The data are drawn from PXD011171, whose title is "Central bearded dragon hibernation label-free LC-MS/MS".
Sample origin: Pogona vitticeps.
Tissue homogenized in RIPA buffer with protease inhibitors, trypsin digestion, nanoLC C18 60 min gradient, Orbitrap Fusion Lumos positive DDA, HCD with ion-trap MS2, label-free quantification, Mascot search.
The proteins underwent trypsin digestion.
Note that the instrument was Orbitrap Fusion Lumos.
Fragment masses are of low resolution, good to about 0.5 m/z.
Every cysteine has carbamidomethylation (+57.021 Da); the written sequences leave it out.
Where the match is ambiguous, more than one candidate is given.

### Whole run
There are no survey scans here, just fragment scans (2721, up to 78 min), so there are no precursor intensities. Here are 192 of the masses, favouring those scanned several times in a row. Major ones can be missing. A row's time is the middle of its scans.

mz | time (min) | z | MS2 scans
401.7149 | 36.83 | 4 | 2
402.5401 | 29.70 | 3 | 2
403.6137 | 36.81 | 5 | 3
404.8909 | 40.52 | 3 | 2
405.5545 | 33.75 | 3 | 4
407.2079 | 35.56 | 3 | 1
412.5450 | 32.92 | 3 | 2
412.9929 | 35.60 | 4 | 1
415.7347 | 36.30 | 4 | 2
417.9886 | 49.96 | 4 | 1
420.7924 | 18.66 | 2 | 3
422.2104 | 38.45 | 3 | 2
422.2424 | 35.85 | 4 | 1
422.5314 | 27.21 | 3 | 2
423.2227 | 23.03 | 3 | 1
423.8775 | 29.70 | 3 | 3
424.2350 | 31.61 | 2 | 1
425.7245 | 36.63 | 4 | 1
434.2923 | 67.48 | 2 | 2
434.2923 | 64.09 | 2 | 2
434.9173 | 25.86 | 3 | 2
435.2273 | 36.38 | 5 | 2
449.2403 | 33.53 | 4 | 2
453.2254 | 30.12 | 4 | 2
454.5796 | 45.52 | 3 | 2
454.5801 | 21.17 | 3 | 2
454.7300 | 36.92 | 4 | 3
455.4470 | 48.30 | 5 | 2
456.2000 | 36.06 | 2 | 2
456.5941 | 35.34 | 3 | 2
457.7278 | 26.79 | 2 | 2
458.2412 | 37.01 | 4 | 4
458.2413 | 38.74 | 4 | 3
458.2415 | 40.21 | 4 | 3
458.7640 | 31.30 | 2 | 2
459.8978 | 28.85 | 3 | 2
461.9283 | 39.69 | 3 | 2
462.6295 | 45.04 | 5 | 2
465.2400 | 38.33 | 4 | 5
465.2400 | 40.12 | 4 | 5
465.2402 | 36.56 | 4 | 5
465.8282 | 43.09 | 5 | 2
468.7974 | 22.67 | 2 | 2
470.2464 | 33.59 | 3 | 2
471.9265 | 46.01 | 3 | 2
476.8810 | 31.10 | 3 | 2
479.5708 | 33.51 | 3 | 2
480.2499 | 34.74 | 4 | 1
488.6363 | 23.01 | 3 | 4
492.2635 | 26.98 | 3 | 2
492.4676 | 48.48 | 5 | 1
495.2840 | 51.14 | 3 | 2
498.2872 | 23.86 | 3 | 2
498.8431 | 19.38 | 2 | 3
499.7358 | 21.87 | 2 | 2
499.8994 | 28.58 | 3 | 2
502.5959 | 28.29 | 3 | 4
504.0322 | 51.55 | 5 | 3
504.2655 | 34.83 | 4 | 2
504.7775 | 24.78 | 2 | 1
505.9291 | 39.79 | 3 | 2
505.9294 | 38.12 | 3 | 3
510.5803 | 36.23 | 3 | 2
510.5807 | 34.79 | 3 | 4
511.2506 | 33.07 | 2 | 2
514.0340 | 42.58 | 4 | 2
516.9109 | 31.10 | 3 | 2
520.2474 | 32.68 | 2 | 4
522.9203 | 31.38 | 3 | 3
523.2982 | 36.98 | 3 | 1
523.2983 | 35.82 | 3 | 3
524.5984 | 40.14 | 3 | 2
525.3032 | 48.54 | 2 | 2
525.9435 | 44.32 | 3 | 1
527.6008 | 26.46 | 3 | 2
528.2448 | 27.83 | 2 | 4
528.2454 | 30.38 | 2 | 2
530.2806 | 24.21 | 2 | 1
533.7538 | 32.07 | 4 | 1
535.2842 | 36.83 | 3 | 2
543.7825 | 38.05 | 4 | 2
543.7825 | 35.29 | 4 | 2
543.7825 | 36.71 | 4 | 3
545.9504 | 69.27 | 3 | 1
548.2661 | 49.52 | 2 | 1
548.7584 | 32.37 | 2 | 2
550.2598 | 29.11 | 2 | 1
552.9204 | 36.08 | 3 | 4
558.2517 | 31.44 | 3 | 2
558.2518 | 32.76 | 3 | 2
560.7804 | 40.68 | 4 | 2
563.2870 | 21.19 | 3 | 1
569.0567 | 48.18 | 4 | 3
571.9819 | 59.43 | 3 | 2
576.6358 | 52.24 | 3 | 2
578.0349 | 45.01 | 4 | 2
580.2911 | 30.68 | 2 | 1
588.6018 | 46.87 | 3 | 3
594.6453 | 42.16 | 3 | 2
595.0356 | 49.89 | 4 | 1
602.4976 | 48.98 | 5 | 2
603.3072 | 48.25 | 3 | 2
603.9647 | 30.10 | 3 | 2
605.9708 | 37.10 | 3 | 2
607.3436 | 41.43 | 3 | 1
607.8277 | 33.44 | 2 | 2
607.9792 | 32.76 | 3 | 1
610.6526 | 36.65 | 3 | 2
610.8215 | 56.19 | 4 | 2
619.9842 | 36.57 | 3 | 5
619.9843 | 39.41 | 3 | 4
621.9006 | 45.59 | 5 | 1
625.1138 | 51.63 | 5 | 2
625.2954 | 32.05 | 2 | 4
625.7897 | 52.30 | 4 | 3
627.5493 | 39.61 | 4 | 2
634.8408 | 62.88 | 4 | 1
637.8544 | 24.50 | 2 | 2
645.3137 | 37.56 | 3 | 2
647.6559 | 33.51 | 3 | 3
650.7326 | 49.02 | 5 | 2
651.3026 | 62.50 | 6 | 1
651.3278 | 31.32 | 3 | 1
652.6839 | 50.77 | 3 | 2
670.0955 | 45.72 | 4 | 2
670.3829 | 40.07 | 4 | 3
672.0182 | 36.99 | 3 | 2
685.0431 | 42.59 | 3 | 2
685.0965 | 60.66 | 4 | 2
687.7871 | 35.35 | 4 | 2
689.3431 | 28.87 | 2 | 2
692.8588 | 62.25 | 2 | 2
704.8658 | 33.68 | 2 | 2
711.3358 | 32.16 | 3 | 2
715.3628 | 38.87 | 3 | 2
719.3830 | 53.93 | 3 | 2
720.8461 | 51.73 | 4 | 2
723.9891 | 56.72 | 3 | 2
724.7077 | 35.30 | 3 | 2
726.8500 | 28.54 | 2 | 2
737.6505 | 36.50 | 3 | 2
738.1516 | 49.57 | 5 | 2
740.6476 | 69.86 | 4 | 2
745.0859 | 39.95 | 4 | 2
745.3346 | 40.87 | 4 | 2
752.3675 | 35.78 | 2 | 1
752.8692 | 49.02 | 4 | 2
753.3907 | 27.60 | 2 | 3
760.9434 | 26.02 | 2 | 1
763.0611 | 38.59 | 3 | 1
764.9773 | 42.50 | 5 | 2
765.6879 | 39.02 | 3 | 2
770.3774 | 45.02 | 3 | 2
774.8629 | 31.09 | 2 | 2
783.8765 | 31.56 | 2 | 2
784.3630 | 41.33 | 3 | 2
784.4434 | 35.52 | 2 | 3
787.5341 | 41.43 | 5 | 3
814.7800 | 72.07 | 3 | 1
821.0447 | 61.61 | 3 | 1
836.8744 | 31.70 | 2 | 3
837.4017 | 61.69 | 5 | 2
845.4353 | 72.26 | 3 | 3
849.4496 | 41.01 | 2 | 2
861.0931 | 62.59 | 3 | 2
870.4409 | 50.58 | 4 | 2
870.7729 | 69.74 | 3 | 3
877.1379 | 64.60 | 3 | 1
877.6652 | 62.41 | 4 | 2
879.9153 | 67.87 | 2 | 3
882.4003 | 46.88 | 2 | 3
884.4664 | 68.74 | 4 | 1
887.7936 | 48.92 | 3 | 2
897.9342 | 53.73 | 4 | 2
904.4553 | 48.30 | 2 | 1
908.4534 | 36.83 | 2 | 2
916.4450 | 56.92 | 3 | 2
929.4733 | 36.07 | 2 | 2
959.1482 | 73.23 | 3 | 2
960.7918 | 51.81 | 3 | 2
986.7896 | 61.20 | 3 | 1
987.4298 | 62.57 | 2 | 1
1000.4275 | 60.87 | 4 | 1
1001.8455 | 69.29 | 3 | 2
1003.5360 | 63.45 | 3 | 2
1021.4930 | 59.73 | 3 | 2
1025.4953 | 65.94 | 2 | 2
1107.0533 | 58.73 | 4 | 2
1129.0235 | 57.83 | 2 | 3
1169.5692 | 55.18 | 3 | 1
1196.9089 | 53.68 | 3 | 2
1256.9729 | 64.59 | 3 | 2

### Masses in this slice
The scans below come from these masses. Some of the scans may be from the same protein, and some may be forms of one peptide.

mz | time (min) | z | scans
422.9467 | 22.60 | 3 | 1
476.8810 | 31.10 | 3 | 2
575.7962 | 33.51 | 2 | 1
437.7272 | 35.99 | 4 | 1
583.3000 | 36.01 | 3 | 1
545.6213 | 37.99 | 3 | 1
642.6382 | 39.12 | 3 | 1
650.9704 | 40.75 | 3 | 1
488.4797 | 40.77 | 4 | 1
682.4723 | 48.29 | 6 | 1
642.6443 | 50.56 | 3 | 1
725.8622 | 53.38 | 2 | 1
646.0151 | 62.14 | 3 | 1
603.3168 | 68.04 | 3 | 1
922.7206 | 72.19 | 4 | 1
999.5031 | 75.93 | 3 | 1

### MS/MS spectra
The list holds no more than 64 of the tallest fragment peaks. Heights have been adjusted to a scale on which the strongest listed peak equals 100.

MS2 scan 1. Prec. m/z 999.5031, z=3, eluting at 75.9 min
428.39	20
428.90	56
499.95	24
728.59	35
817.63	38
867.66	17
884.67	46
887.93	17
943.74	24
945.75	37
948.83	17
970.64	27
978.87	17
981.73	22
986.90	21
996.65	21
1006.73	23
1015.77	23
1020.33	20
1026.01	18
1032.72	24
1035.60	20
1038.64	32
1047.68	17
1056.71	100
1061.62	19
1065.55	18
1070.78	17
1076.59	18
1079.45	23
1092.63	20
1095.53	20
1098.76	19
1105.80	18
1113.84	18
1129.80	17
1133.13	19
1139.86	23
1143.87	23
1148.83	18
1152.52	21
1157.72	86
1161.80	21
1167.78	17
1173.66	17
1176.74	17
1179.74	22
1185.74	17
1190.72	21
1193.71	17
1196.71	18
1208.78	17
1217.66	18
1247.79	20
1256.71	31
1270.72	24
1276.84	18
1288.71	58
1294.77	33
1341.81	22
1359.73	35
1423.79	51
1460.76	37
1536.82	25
Marked peaks:
ion	m/z
y7	728.59
y9 +GV	884.67
y11 +GD	1056.71
y12 +T	1157.72
y13 +M	1288.71
y14 +A	1359.73
y15 +T	1460.76
b7	817.63
b8 +Q	945.75
b9 +S	1032.72
b10 +F	1179.74
b11 +D	1294.77
b12 +E	1423.79
b13 +I	1536.82
y11-H2O	1038.64
y13-H2O	1270.72
y14-H2O	1341.81
b10-H2O	1161.80
y4 or b4	428.39
Candidates:
  SKIVEFLQSFDEITAMTGDGVNDAPALK (prob. 0.99)
Source protein: Calcium-transporting ATPase (ATP2A1, A0ABM5GSL3)

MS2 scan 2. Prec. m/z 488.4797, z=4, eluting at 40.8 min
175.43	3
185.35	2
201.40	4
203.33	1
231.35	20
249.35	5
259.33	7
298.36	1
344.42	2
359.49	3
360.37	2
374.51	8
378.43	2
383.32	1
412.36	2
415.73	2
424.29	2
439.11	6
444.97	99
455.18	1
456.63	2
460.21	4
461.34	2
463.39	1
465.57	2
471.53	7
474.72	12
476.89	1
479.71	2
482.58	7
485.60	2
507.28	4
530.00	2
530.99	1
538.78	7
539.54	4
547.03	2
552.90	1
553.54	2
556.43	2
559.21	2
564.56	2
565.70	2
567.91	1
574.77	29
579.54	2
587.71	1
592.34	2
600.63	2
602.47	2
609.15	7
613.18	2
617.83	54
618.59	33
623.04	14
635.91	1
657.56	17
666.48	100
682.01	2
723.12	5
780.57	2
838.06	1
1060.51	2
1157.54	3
Marked peaks:
ion	m/z
y7²⁺	474.72
y8²⁺ +E	538.78
y9²⁺ +A	574.77
y10²⁺ +S	617.83
y11²⁺ +P	666.48
y11³⁺	444.97
y12²⁺ +L	723.12
b4	507.28
y11-H2O²⁺	657.56
Candidates:
  EFDDLPSAEQREACKR (prob. 0.99)
Source protein: Calcium-transporting ATPase (ATP2A1, A0ABM5GSL3)

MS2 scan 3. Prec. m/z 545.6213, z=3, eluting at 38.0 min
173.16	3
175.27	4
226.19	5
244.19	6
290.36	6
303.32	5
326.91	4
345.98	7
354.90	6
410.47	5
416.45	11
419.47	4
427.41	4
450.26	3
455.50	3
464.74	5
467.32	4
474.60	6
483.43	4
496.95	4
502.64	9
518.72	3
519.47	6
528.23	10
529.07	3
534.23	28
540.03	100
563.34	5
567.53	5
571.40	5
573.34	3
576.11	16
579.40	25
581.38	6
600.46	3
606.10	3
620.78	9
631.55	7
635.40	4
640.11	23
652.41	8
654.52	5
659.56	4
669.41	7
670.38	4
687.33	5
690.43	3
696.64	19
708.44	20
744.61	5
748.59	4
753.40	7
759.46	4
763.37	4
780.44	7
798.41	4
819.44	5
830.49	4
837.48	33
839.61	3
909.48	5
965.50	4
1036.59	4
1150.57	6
Marked peaks:
ion	m/z
y1 +R	175.27
y2 +K	303.32
y3 +I	416.45
y4 +Y	579.40
y5 +E	708.44
y6 +E	837.48
y6²⁺	419.47
y7 +Q	965.50
y7²⁺	483.43
y8 +A	1036.59
y9 +N	1150.57
y9²⁺	576.11
y10²⁺ +K	640.11
y11²⁺ +L	696.64
y12²⁺ +N	753.40
y12³⁺	502.64
b2 +EN	244.19
b7	798.41
y5-H2O	690.43
y6-H2O	819.44
b2-H2O	226.19
b4-H2O	467.32
b5-H2O	581.38
b6-H2O	652.41
b7-H2O	780.44
b8-H2O	909.48
precursor-H2O³⁺	540.03
Candidates:
  ENLKNAQEEYIKR (prob. 0.99)
Source protein: Fructose-bisphosphate aldolase (ALDOA, A0A6J0U140)

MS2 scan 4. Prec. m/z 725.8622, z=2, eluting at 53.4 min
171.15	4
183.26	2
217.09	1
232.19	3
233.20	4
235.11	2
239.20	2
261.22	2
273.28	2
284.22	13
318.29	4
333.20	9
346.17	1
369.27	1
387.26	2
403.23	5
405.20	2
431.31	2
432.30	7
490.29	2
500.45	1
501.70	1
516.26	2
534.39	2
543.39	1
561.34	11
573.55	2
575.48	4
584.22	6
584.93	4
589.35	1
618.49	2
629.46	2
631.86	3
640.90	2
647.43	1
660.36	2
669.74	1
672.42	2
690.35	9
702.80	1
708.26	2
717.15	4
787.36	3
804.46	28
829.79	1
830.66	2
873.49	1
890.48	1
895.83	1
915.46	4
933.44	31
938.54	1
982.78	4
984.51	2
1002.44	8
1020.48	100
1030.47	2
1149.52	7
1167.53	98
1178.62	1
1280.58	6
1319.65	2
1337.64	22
Marked peaks:
ion	m/z
y2 +GR	232.19
y3 +T	333.20
y4 +V	432.30
y5 +E	561.34
y6 +E	690.35
y7 +N	804.46
y8 +E	933.44
y9 +S	1020.48
y10 +F	1167.53
y10²⁺	584.22
y11 +I	1280.58
y11²⁺	640.90
y12 +G	1337.64
b2 +IG	171.15
b3 +I	284.22
b8	890.48
y7-NH3	787.36
y8-H2O	915.46
y10-H2O	1149.52
y10-H2O²⁺	575.48
y11-H2O²⁺	631.86
Candidates:
  IGIFSENEEVTGR (prob. 0.99)
Source protein: Calcium-transporting ATPase (ATP2A1, A0ABM5GSL3)

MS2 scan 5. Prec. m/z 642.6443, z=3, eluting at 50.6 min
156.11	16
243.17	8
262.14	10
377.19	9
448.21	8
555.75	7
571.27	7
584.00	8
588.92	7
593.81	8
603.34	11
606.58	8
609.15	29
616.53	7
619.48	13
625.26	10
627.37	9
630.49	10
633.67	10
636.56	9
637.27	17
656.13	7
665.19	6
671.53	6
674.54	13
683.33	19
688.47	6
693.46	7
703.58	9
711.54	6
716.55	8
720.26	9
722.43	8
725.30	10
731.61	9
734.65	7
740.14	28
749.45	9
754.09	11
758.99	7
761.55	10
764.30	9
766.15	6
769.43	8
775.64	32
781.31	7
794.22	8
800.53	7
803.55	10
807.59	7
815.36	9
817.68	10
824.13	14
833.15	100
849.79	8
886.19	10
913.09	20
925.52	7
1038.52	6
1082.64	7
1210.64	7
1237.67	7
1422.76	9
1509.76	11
Marked peaks:
ion	m/z
y1 +H	156.11
y2 +S	243.17
y6	769.43
y7 +R	925.52
y8 +I	1038.52
y9²⁺ +K	584.00
y10 +A	1237.67
y10²⁺	619.48
y11²⁺ +Q	683.33
y12²⁺ +L	740.14
y13²⁺ +A	775.64
y14²⁺ +D	833.15
y14³⁺	555.75
y15²⁺ +C	913.09
y15³⁺	609.15
b2 +TC	262.14
b3 +D	377.19
b4 +A	448.21
b15²⁺	886.19
y11-H2O²⁺	674.54
y14-H2O²⁺	824.13
Candidates:
  TCDALQAKIREAYYSH (prob. 0.99)
Source protein: proton-translocating NAD(P)(+) transhydrogenase (LOC110077267, A0A6J0TE31)

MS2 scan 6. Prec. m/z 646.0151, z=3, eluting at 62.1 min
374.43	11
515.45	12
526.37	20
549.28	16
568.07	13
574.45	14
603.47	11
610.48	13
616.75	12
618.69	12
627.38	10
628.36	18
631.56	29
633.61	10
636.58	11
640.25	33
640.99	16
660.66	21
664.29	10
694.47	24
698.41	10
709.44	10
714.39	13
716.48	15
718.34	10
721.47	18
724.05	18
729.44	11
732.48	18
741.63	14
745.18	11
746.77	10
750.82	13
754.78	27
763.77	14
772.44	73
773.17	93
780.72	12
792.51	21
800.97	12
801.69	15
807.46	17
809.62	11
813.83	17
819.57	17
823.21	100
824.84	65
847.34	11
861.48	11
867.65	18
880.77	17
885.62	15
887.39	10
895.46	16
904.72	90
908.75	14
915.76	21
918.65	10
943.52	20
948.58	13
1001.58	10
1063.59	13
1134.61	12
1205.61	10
Marked peaks:
ion	m/z
y8	887.39
y13²⁺	724.05
y14²⁺ +P	772.44
y15²⁺ +T	823.21
y16²⁺ +Y	904.72
b7	847.34
b8 +A	918.65
y6-NH3	698.41
y4 or y14³⁺	515.45
precursor-H2O³⁺	640.25
Candidates:
  KYTPEEVAMATVTALRR (prob. 0.99)
Source protein: Fructose-bisphosphate aldolase (ALDOA, A0A6J0U140)

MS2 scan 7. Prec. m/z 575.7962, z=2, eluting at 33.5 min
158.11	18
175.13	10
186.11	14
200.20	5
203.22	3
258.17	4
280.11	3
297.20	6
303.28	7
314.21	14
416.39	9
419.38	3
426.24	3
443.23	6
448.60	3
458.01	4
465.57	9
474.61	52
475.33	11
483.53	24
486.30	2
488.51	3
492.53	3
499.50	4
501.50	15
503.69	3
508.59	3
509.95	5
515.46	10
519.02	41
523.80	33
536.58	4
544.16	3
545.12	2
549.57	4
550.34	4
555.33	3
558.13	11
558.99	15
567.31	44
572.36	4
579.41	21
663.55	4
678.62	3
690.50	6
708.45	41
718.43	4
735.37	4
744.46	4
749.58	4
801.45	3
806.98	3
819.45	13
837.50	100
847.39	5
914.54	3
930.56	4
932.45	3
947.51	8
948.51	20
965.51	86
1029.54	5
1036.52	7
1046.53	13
Compared with scan 3, the neutral mass is about 484.26 Da lighter. Shared peaks include that scan's y3, y4, y5, y6, y6²⁺, y7, y7²⁺ and y8. Moved by the same mass: scan 3's b7 to 314.21 (b3 here).
Marked peaks:
ion	m/z
y1 +R	175.13
y2 +K	303.28
y3 +I	416.39
y4 +Y	579.41
y5 +E	708.45
y6 +E	837.50
y6²⁺	419.38
y7 +Q	965.51
y7²⁺	483.53
y8 +A	1036.52
y8²⁺	519.02
b2 +NA	186.11
b3 +Q	314.21
b4 +E	443.23
b5 +E	572.36
b6 +Y	735.37
y5-H2O	690.50
y6-H2O	819.45
y7-H2O	947.51
b3-NH3	297.20
b4-NH3	426.24
b5-NH3	555.33
a2 or y1-NH3	158.11
y7-NH3 or a8	948.51
Candidates:
  NAQEEYIKR (prob. 0.99)
Source protein: Fructose-bisphosphate aldolase (ALDOA, A0A6J0U140)

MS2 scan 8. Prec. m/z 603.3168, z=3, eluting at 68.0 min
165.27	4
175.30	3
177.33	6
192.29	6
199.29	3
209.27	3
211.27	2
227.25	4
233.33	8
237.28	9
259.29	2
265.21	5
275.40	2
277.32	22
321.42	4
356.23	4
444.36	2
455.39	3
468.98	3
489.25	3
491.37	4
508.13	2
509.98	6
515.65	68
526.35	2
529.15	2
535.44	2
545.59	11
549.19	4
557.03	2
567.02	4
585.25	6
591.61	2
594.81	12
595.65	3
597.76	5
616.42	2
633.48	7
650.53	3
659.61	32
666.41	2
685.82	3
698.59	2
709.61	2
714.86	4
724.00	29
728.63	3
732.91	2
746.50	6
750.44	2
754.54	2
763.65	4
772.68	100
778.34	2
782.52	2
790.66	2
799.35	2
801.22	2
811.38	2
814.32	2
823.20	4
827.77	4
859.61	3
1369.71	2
Against scan 6, this peptide measures about 128.09 Da lighter. Shared peaks include scan 6's y13²⁺, y14²⁺ and y15²⁺.
Marked peaks:
ion	m/z
y1 +R	175.30
y5	616.42
y9²⁺	509.98
y10²⁺ +A	545.59
y11²⁺ +V	594.81
y12²⁺ +E	659.61
y13²⁺ +E	724.00
y14²⁺ +P	772.68
y15²⁺ +T	823.20
b2 +YT	265.21
b4 +PE	491.37
y12-H2O²⁺	650.53
y14-H2O²⁺	763.65
a2	237.28
y4 or y14³⁺	515.65
Candidates:
  YTPEEVAMATVTALRR (prob. 0.99)
Source protein: Fructose-bisphosphate aldolase (ALDOA, A0A6J0U140)

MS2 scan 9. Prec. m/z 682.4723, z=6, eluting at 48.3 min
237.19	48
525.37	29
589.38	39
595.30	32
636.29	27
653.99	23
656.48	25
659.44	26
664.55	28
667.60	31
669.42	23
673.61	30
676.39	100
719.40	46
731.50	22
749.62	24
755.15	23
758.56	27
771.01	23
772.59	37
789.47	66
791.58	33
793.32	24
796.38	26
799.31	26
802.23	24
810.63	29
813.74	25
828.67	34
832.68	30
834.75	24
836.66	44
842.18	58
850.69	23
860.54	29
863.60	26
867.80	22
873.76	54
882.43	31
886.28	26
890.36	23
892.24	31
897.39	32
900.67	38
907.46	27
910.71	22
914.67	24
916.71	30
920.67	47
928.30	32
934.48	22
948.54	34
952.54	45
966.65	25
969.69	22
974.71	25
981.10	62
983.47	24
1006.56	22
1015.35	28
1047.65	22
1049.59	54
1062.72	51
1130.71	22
Marked peaks:
ion	m/z
y4	589.38
y5 +S	676.39
y6 +L	789.47
y7 +Y	952.54
y8 +P	1049.59
y8²⁺	525.37
b8	983.47
b14²⁺	842.18
y7-H2O	934.48
a2	237.19
Candidates:
  TYLRGNYDSPRTEEYYSEYHNEDASPYLSHNYR (prob. 0.90)
Source protein: Emerin isoform X1 (EMD, A0ABM5FQ75)

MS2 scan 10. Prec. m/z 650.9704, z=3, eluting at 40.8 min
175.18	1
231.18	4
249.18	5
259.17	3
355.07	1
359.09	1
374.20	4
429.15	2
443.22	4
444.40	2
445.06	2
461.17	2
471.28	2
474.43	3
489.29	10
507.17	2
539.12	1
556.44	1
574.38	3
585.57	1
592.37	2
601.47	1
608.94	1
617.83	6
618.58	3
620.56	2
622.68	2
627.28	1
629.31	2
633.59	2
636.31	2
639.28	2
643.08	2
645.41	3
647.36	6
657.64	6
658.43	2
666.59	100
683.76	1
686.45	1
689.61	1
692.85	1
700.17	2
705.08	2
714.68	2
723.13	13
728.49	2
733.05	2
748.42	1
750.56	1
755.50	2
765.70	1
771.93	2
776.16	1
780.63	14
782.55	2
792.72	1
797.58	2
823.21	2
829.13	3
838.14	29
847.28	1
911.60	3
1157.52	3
Same neutral mass as scan 2, at another charge and at about the same time. Shared peaks include that scan's y7²⁺, y9²⁺, y10²⁺, y11²⁺ and y12²⁺.
Marked peaks:
ion	m/z
y7²⁺	474.43
y9²⁺ +AE	574.38
y10²⁺ +S	617.83
y11²⁺ +P	666.59
y12²⁺ +L	723.13
y13²⁺ +D	780.63
y14²⁺ +D	838.14
y15²⁺ +F	911.60
b2-H2O	259.17
b3-H2O	374.20
b4-H2O	489.29
a2	249.18
Candidates:
  EFDDLPSAEQREACKR (prob. 0.99)
Source protein: Calcium-transporting ATPase (ATP2A1, A0ABM5GSL3)

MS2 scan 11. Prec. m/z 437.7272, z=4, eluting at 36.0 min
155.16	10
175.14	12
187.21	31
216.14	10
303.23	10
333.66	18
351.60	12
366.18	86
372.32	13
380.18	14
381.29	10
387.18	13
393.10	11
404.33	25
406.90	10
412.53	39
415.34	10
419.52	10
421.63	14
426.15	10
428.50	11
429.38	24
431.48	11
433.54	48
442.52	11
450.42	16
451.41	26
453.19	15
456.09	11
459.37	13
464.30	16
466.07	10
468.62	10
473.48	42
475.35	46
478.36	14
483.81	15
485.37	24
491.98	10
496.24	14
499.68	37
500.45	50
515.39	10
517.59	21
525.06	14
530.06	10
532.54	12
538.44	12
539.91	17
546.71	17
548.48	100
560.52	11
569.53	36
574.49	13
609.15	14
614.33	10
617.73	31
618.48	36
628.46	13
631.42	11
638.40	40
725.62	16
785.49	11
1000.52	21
Marked peaks:
ion	m/z
y1 +R	175.14
y2 +K	303.23
y3 +T	404.33
y4 +A	475.35
y5 +Y	638.40
y6 +F	785.49
y8 +NT	1000.52
y9²⁺ +H	569.53
y9³⁺	380.18
y10²⁺ +P	617.73
y10³⁺	412.53
y12²⁺ +TN	725.62
b5-H2O	496.24
b9-H2O²⁺	473.48
b11-H2O²⁺	628.46
precursor-H2O⁴⁺	433.54
Candidates:
  QAVTNPHNTFYATKR (prob. 0.99)
Source protein: Stress-70 protein, mitochondrial (HSPA9, A0A6J0TP95)

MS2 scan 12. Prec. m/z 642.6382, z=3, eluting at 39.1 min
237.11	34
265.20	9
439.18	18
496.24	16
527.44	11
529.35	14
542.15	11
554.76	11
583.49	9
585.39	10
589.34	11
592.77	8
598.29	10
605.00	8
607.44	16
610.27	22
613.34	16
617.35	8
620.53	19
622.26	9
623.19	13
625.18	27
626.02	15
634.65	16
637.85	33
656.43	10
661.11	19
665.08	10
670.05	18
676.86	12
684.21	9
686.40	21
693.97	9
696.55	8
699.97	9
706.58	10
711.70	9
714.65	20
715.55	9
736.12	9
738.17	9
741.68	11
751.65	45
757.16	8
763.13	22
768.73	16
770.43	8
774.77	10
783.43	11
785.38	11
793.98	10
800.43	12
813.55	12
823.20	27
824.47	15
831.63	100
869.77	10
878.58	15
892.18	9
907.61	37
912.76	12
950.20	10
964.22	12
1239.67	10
Marked peaks:
ion	m/z
y7	824.47
y9²⁺ +TK	527.44
y11 +AD	1239.67
y11²⁺	620.53
y12²⁺ +V	670.05
y13²⁺ +Y	751.65
y14²⁺ +C	831.63
y14³⁺	554.76
b2 +TY	265.20
b10-H2O²⁺	607.44
a2	237.11
Candidates:
  TYCYVADTKEEYAKGK (prob. 0.90)
Source protein: Myosin-3 (LOC110075072, A0ABM5FM89)

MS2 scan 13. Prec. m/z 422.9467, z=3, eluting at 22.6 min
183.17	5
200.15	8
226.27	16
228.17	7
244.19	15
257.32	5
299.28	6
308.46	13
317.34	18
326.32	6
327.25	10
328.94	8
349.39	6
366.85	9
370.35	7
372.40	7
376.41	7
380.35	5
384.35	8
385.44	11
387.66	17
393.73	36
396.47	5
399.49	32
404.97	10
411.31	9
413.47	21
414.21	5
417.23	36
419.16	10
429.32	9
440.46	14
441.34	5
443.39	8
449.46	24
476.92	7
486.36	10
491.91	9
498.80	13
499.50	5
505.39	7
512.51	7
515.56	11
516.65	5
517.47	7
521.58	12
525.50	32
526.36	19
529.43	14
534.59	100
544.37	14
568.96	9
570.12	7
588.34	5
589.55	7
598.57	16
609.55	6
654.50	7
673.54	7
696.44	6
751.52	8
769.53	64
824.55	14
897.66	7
Marked peaks:
ion	m/z
y2 +PK	244.19
y3 +K	372.40
y4 +A	443.39
y5 +T	544.37
y7 +PK	769.53
y7²⁺	385.44
y8 +K	897.66
y8²⁺	449.46
y9²⁺ +V	498.80
y10²⁺ +A	534.59
y11²⁺ +K	598.57
y11³⁺	399.49
b2 +AK	200.15
b4 +AV	370.35
b8	824.55
b10²⁺ +AK	512.51
y2-H2O	226.27
y6-H2O	654.50
y7-H2O	751.52
y10-H2O²⁺	525.50
b2-NH3	183.17
precursor-H2O³⁺	417.23
Candidates:
  AKAVKPKTAKPK (prob. 0.99)
Source protein: Histone H1.4 (H1-4, A0A6J0T843)

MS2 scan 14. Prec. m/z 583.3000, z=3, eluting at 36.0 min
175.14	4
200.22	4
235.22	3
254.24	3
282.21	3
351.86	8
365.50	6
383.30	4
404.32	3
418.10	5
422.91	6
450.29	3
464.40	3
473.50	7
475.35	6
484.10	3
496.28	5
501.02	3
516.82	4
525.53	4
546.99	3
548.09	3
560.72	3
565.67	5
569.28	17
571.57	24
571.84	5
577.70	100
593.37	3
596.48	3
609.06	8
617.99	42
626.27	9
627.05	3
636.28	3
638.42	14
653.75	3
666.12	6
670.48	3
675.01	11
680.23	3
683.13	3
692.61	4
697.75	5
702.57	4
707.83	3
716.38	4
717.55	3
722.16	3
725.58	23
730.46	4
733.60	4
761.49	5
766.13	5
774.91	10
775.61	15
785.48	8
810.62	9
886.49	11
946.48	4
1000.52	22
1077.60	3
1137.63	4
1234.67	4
Same neutral mass as scan 11, in a different charge state and at about the same time. The peaks in common include that scan's y3, y4, y5, y6, y8, y9²⁺, y10²⁺ and y12²⁺.
Marked peaks:
ion	m/z
y1 +R	175.14
y3 +TK	404.32
y4 +A	475.35
y5 +Y	638.42
y6 +F	785.48
y7 +T	886.49
y8 +N	1000.52
y8²⁺	501.02
y9 +H	1137.63
y9²⁺	569.28
y10 +P	1234.67
y10²⁺	617.99
y11²⁺ +N	675.01
y12²⁺ +T	725.58
y13²⁺ +V	774.91
y14²⁺ +A	810.62
b2 +QA	200.22
b3-NH3	282.21
b4-NH3	383.30
b5-H2O	496.28
b6-H2O	593.37
b9-NH3	946.48
precursor-H2O³⁺	577.70
Candidates:
  QAVTNPHNTFYATKR (prob. 0.99)
Source protein: Stress-70 protein, mitochondrial (HSPA9, A0A6J0TP95)

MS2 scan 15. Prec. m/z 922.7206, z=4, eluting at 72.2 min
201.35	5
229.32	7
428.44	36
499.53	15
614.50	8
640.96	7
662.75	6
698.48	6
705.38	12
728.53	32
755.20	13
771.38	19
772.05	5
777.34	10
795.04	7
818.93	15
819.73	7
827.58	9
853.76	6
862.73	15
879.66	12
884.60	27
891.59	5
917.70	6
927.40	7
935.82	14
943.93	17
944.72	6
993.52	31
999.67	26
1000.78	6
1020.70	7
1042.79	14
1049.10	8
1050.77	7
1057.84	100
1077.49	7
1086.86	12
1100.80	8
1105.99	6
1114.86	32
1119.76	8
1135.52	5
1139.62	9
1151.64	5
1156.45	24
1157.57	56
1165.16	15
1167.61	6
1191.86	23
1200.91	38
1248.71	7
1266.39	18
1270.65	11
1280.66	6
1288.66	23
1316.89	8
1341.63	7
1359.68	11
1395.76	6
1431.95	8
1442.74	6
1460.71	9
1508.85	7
Relative to scan 1, the neutral mass is about 691.37 Da heavier. The peaks in common include scan 1's y7, y9, y12, y13, y14 and y15. Moved by the same mass: scan 1's b7 to 1508.85 (b13 here).
Marked peaks:
ion	m/z
y4	428.44
y5 +A	499.53
y6 +D	614.50
y7 +N	728.53
y8 +V	827.58
y9 +G	884.60
y10 +D	999.67
y12 +TG	1157.57
y13 +M	1288.66
y14 +A	1359.68
y15 +T	1460.71
b2 +VE	229.32
b9	1020.70
b10 +V	1119.76
b11 +E	1248.71
b12 +F	1395.76
b12²⁺	698.48
b13 +L	1508.85
b13²⁺	755.20
b14²⁺ +Q	818.93
b15²⁺ +S	862.73
b17²⁺ +FD	993.52
b18²⁺ +E	1057.84
b19²⁺ +I	1114.86
b20²⁺ +T	1165.16
b20³⁺	777.34
b21²⁺ +A	1200.91
b22²⁺ +M	1266.39
b23²⁺ +T	1316.89
b25³⁺ +GD	935.82
y12-H2O	1139.62
y13-H2O	1270.65
y15-H2O	1442.74
b18-H2O²⁺	1049.10
b20-H2O²⁺	1156.45
b21-H2O²⁺	1191.86
a2	201.35
a8	879.66
y10 iso1	1000.78
Candidates:
  VEPTHKSKIVEFLQSFDEITAMTGDGVNDAPALK (prob. 0.99)
Source protein: Calcium-transporting ATPase (ATP2A1, A0ABM5GSL3)

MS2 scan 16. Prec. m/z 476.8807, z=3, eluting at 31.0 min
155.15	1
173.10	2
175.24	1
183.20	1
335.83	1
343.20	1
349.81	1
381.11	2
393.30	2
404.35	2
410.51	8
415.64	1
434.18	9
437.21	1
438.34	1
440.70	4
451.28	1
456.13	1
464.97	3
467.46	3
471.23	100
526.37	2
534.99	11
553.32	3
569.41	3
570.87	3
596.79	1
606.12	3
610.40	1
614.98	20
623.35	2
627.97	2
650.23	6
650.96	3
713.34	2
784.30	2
Marked peaks:
ion	m/z
y3 +FAR	393.30
y4 +C	553.32
y5 +C	713.34
y6 +A	784.30
y8²⁺ +KR	534.99
y9²⁺ +C	614.98
y9³⁺	410.51
y10²⁺ +A	650.23
y10³⁺	434.18
a2	173.10
Candidates:
  EACKRACCFAR (prob. 0.99)
Source protein: Calcium-transporting ATPase (ATP2A1, A0ABM5GSL3)

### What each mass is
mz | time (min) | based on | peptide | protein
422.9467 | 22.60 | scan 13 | AKAVKPKTAKPK | H1-4
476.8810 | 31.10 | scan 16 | EACKRACCFAR | ATP2A1
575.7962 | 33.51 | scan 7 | NAQEEYIKR | ALDOA
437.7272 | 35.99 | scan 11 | QAVTNPHNTFYATKR | HSPA9
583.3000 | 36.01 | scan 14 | QAVTNPHNTFYATKR | HSPA9
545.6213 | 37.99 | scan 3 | ENLKNAQEEYIKR | ALDOA
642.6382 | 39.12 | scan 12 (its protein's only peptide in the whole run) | TYCYVADTKEEYAKGK | Myosin-3 (A0ABM5FM89) (rests on one peptide)
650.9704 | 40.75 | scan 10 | EFDDLPSAEQREACKR | ATP2A1
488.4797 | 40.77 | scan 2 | EFDDLPSAEQREACKR | ATP2A1
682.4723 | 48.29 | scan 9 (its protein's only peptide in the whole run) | TYLRGNYDSPRTEEYYSEYHNEDASPYLSHNYR | EMD (rests on one peptide)
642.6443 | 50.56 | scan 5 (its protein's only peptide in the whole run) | TCDALQAKIREAYYSH | proton-translocating NAD(P)(+) transhydrogenase (A0A6J0TE31) (rests on one peptide)
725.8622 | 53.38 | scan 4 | IGIFSENEEVTGR | ATP2A1
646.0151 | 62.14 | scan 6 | KYTPEEVAMATVTALRR | ALDOA
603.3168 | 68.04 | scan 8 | YTPEEVAMATVTALRR | ALDOA
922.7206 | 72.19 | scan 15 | VEPTHKSKIVEFLQSFDEITAMTGDGVNDAPALK | ATP2A1
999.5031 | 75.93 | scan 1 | SKIVEFLQSFDEITAMTGDGVNDAPALK | ATP2A1

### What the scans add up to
- Scans 1, 2, 4, 10, 15 and 16: 5 peptides of Calcium-transporting ATPase (ATP2A1, A0ABM5GSL3). These scans cover residues 639-651 and 657-712 of its 1002 residues.
- Scans 3, 6, 7 and 8: 4 peptides of Fructose-bisphosphate aldolase (ALDOA, A0A6J0U140). These scans cover residues 243-259 and 319-331 of its 364 residues.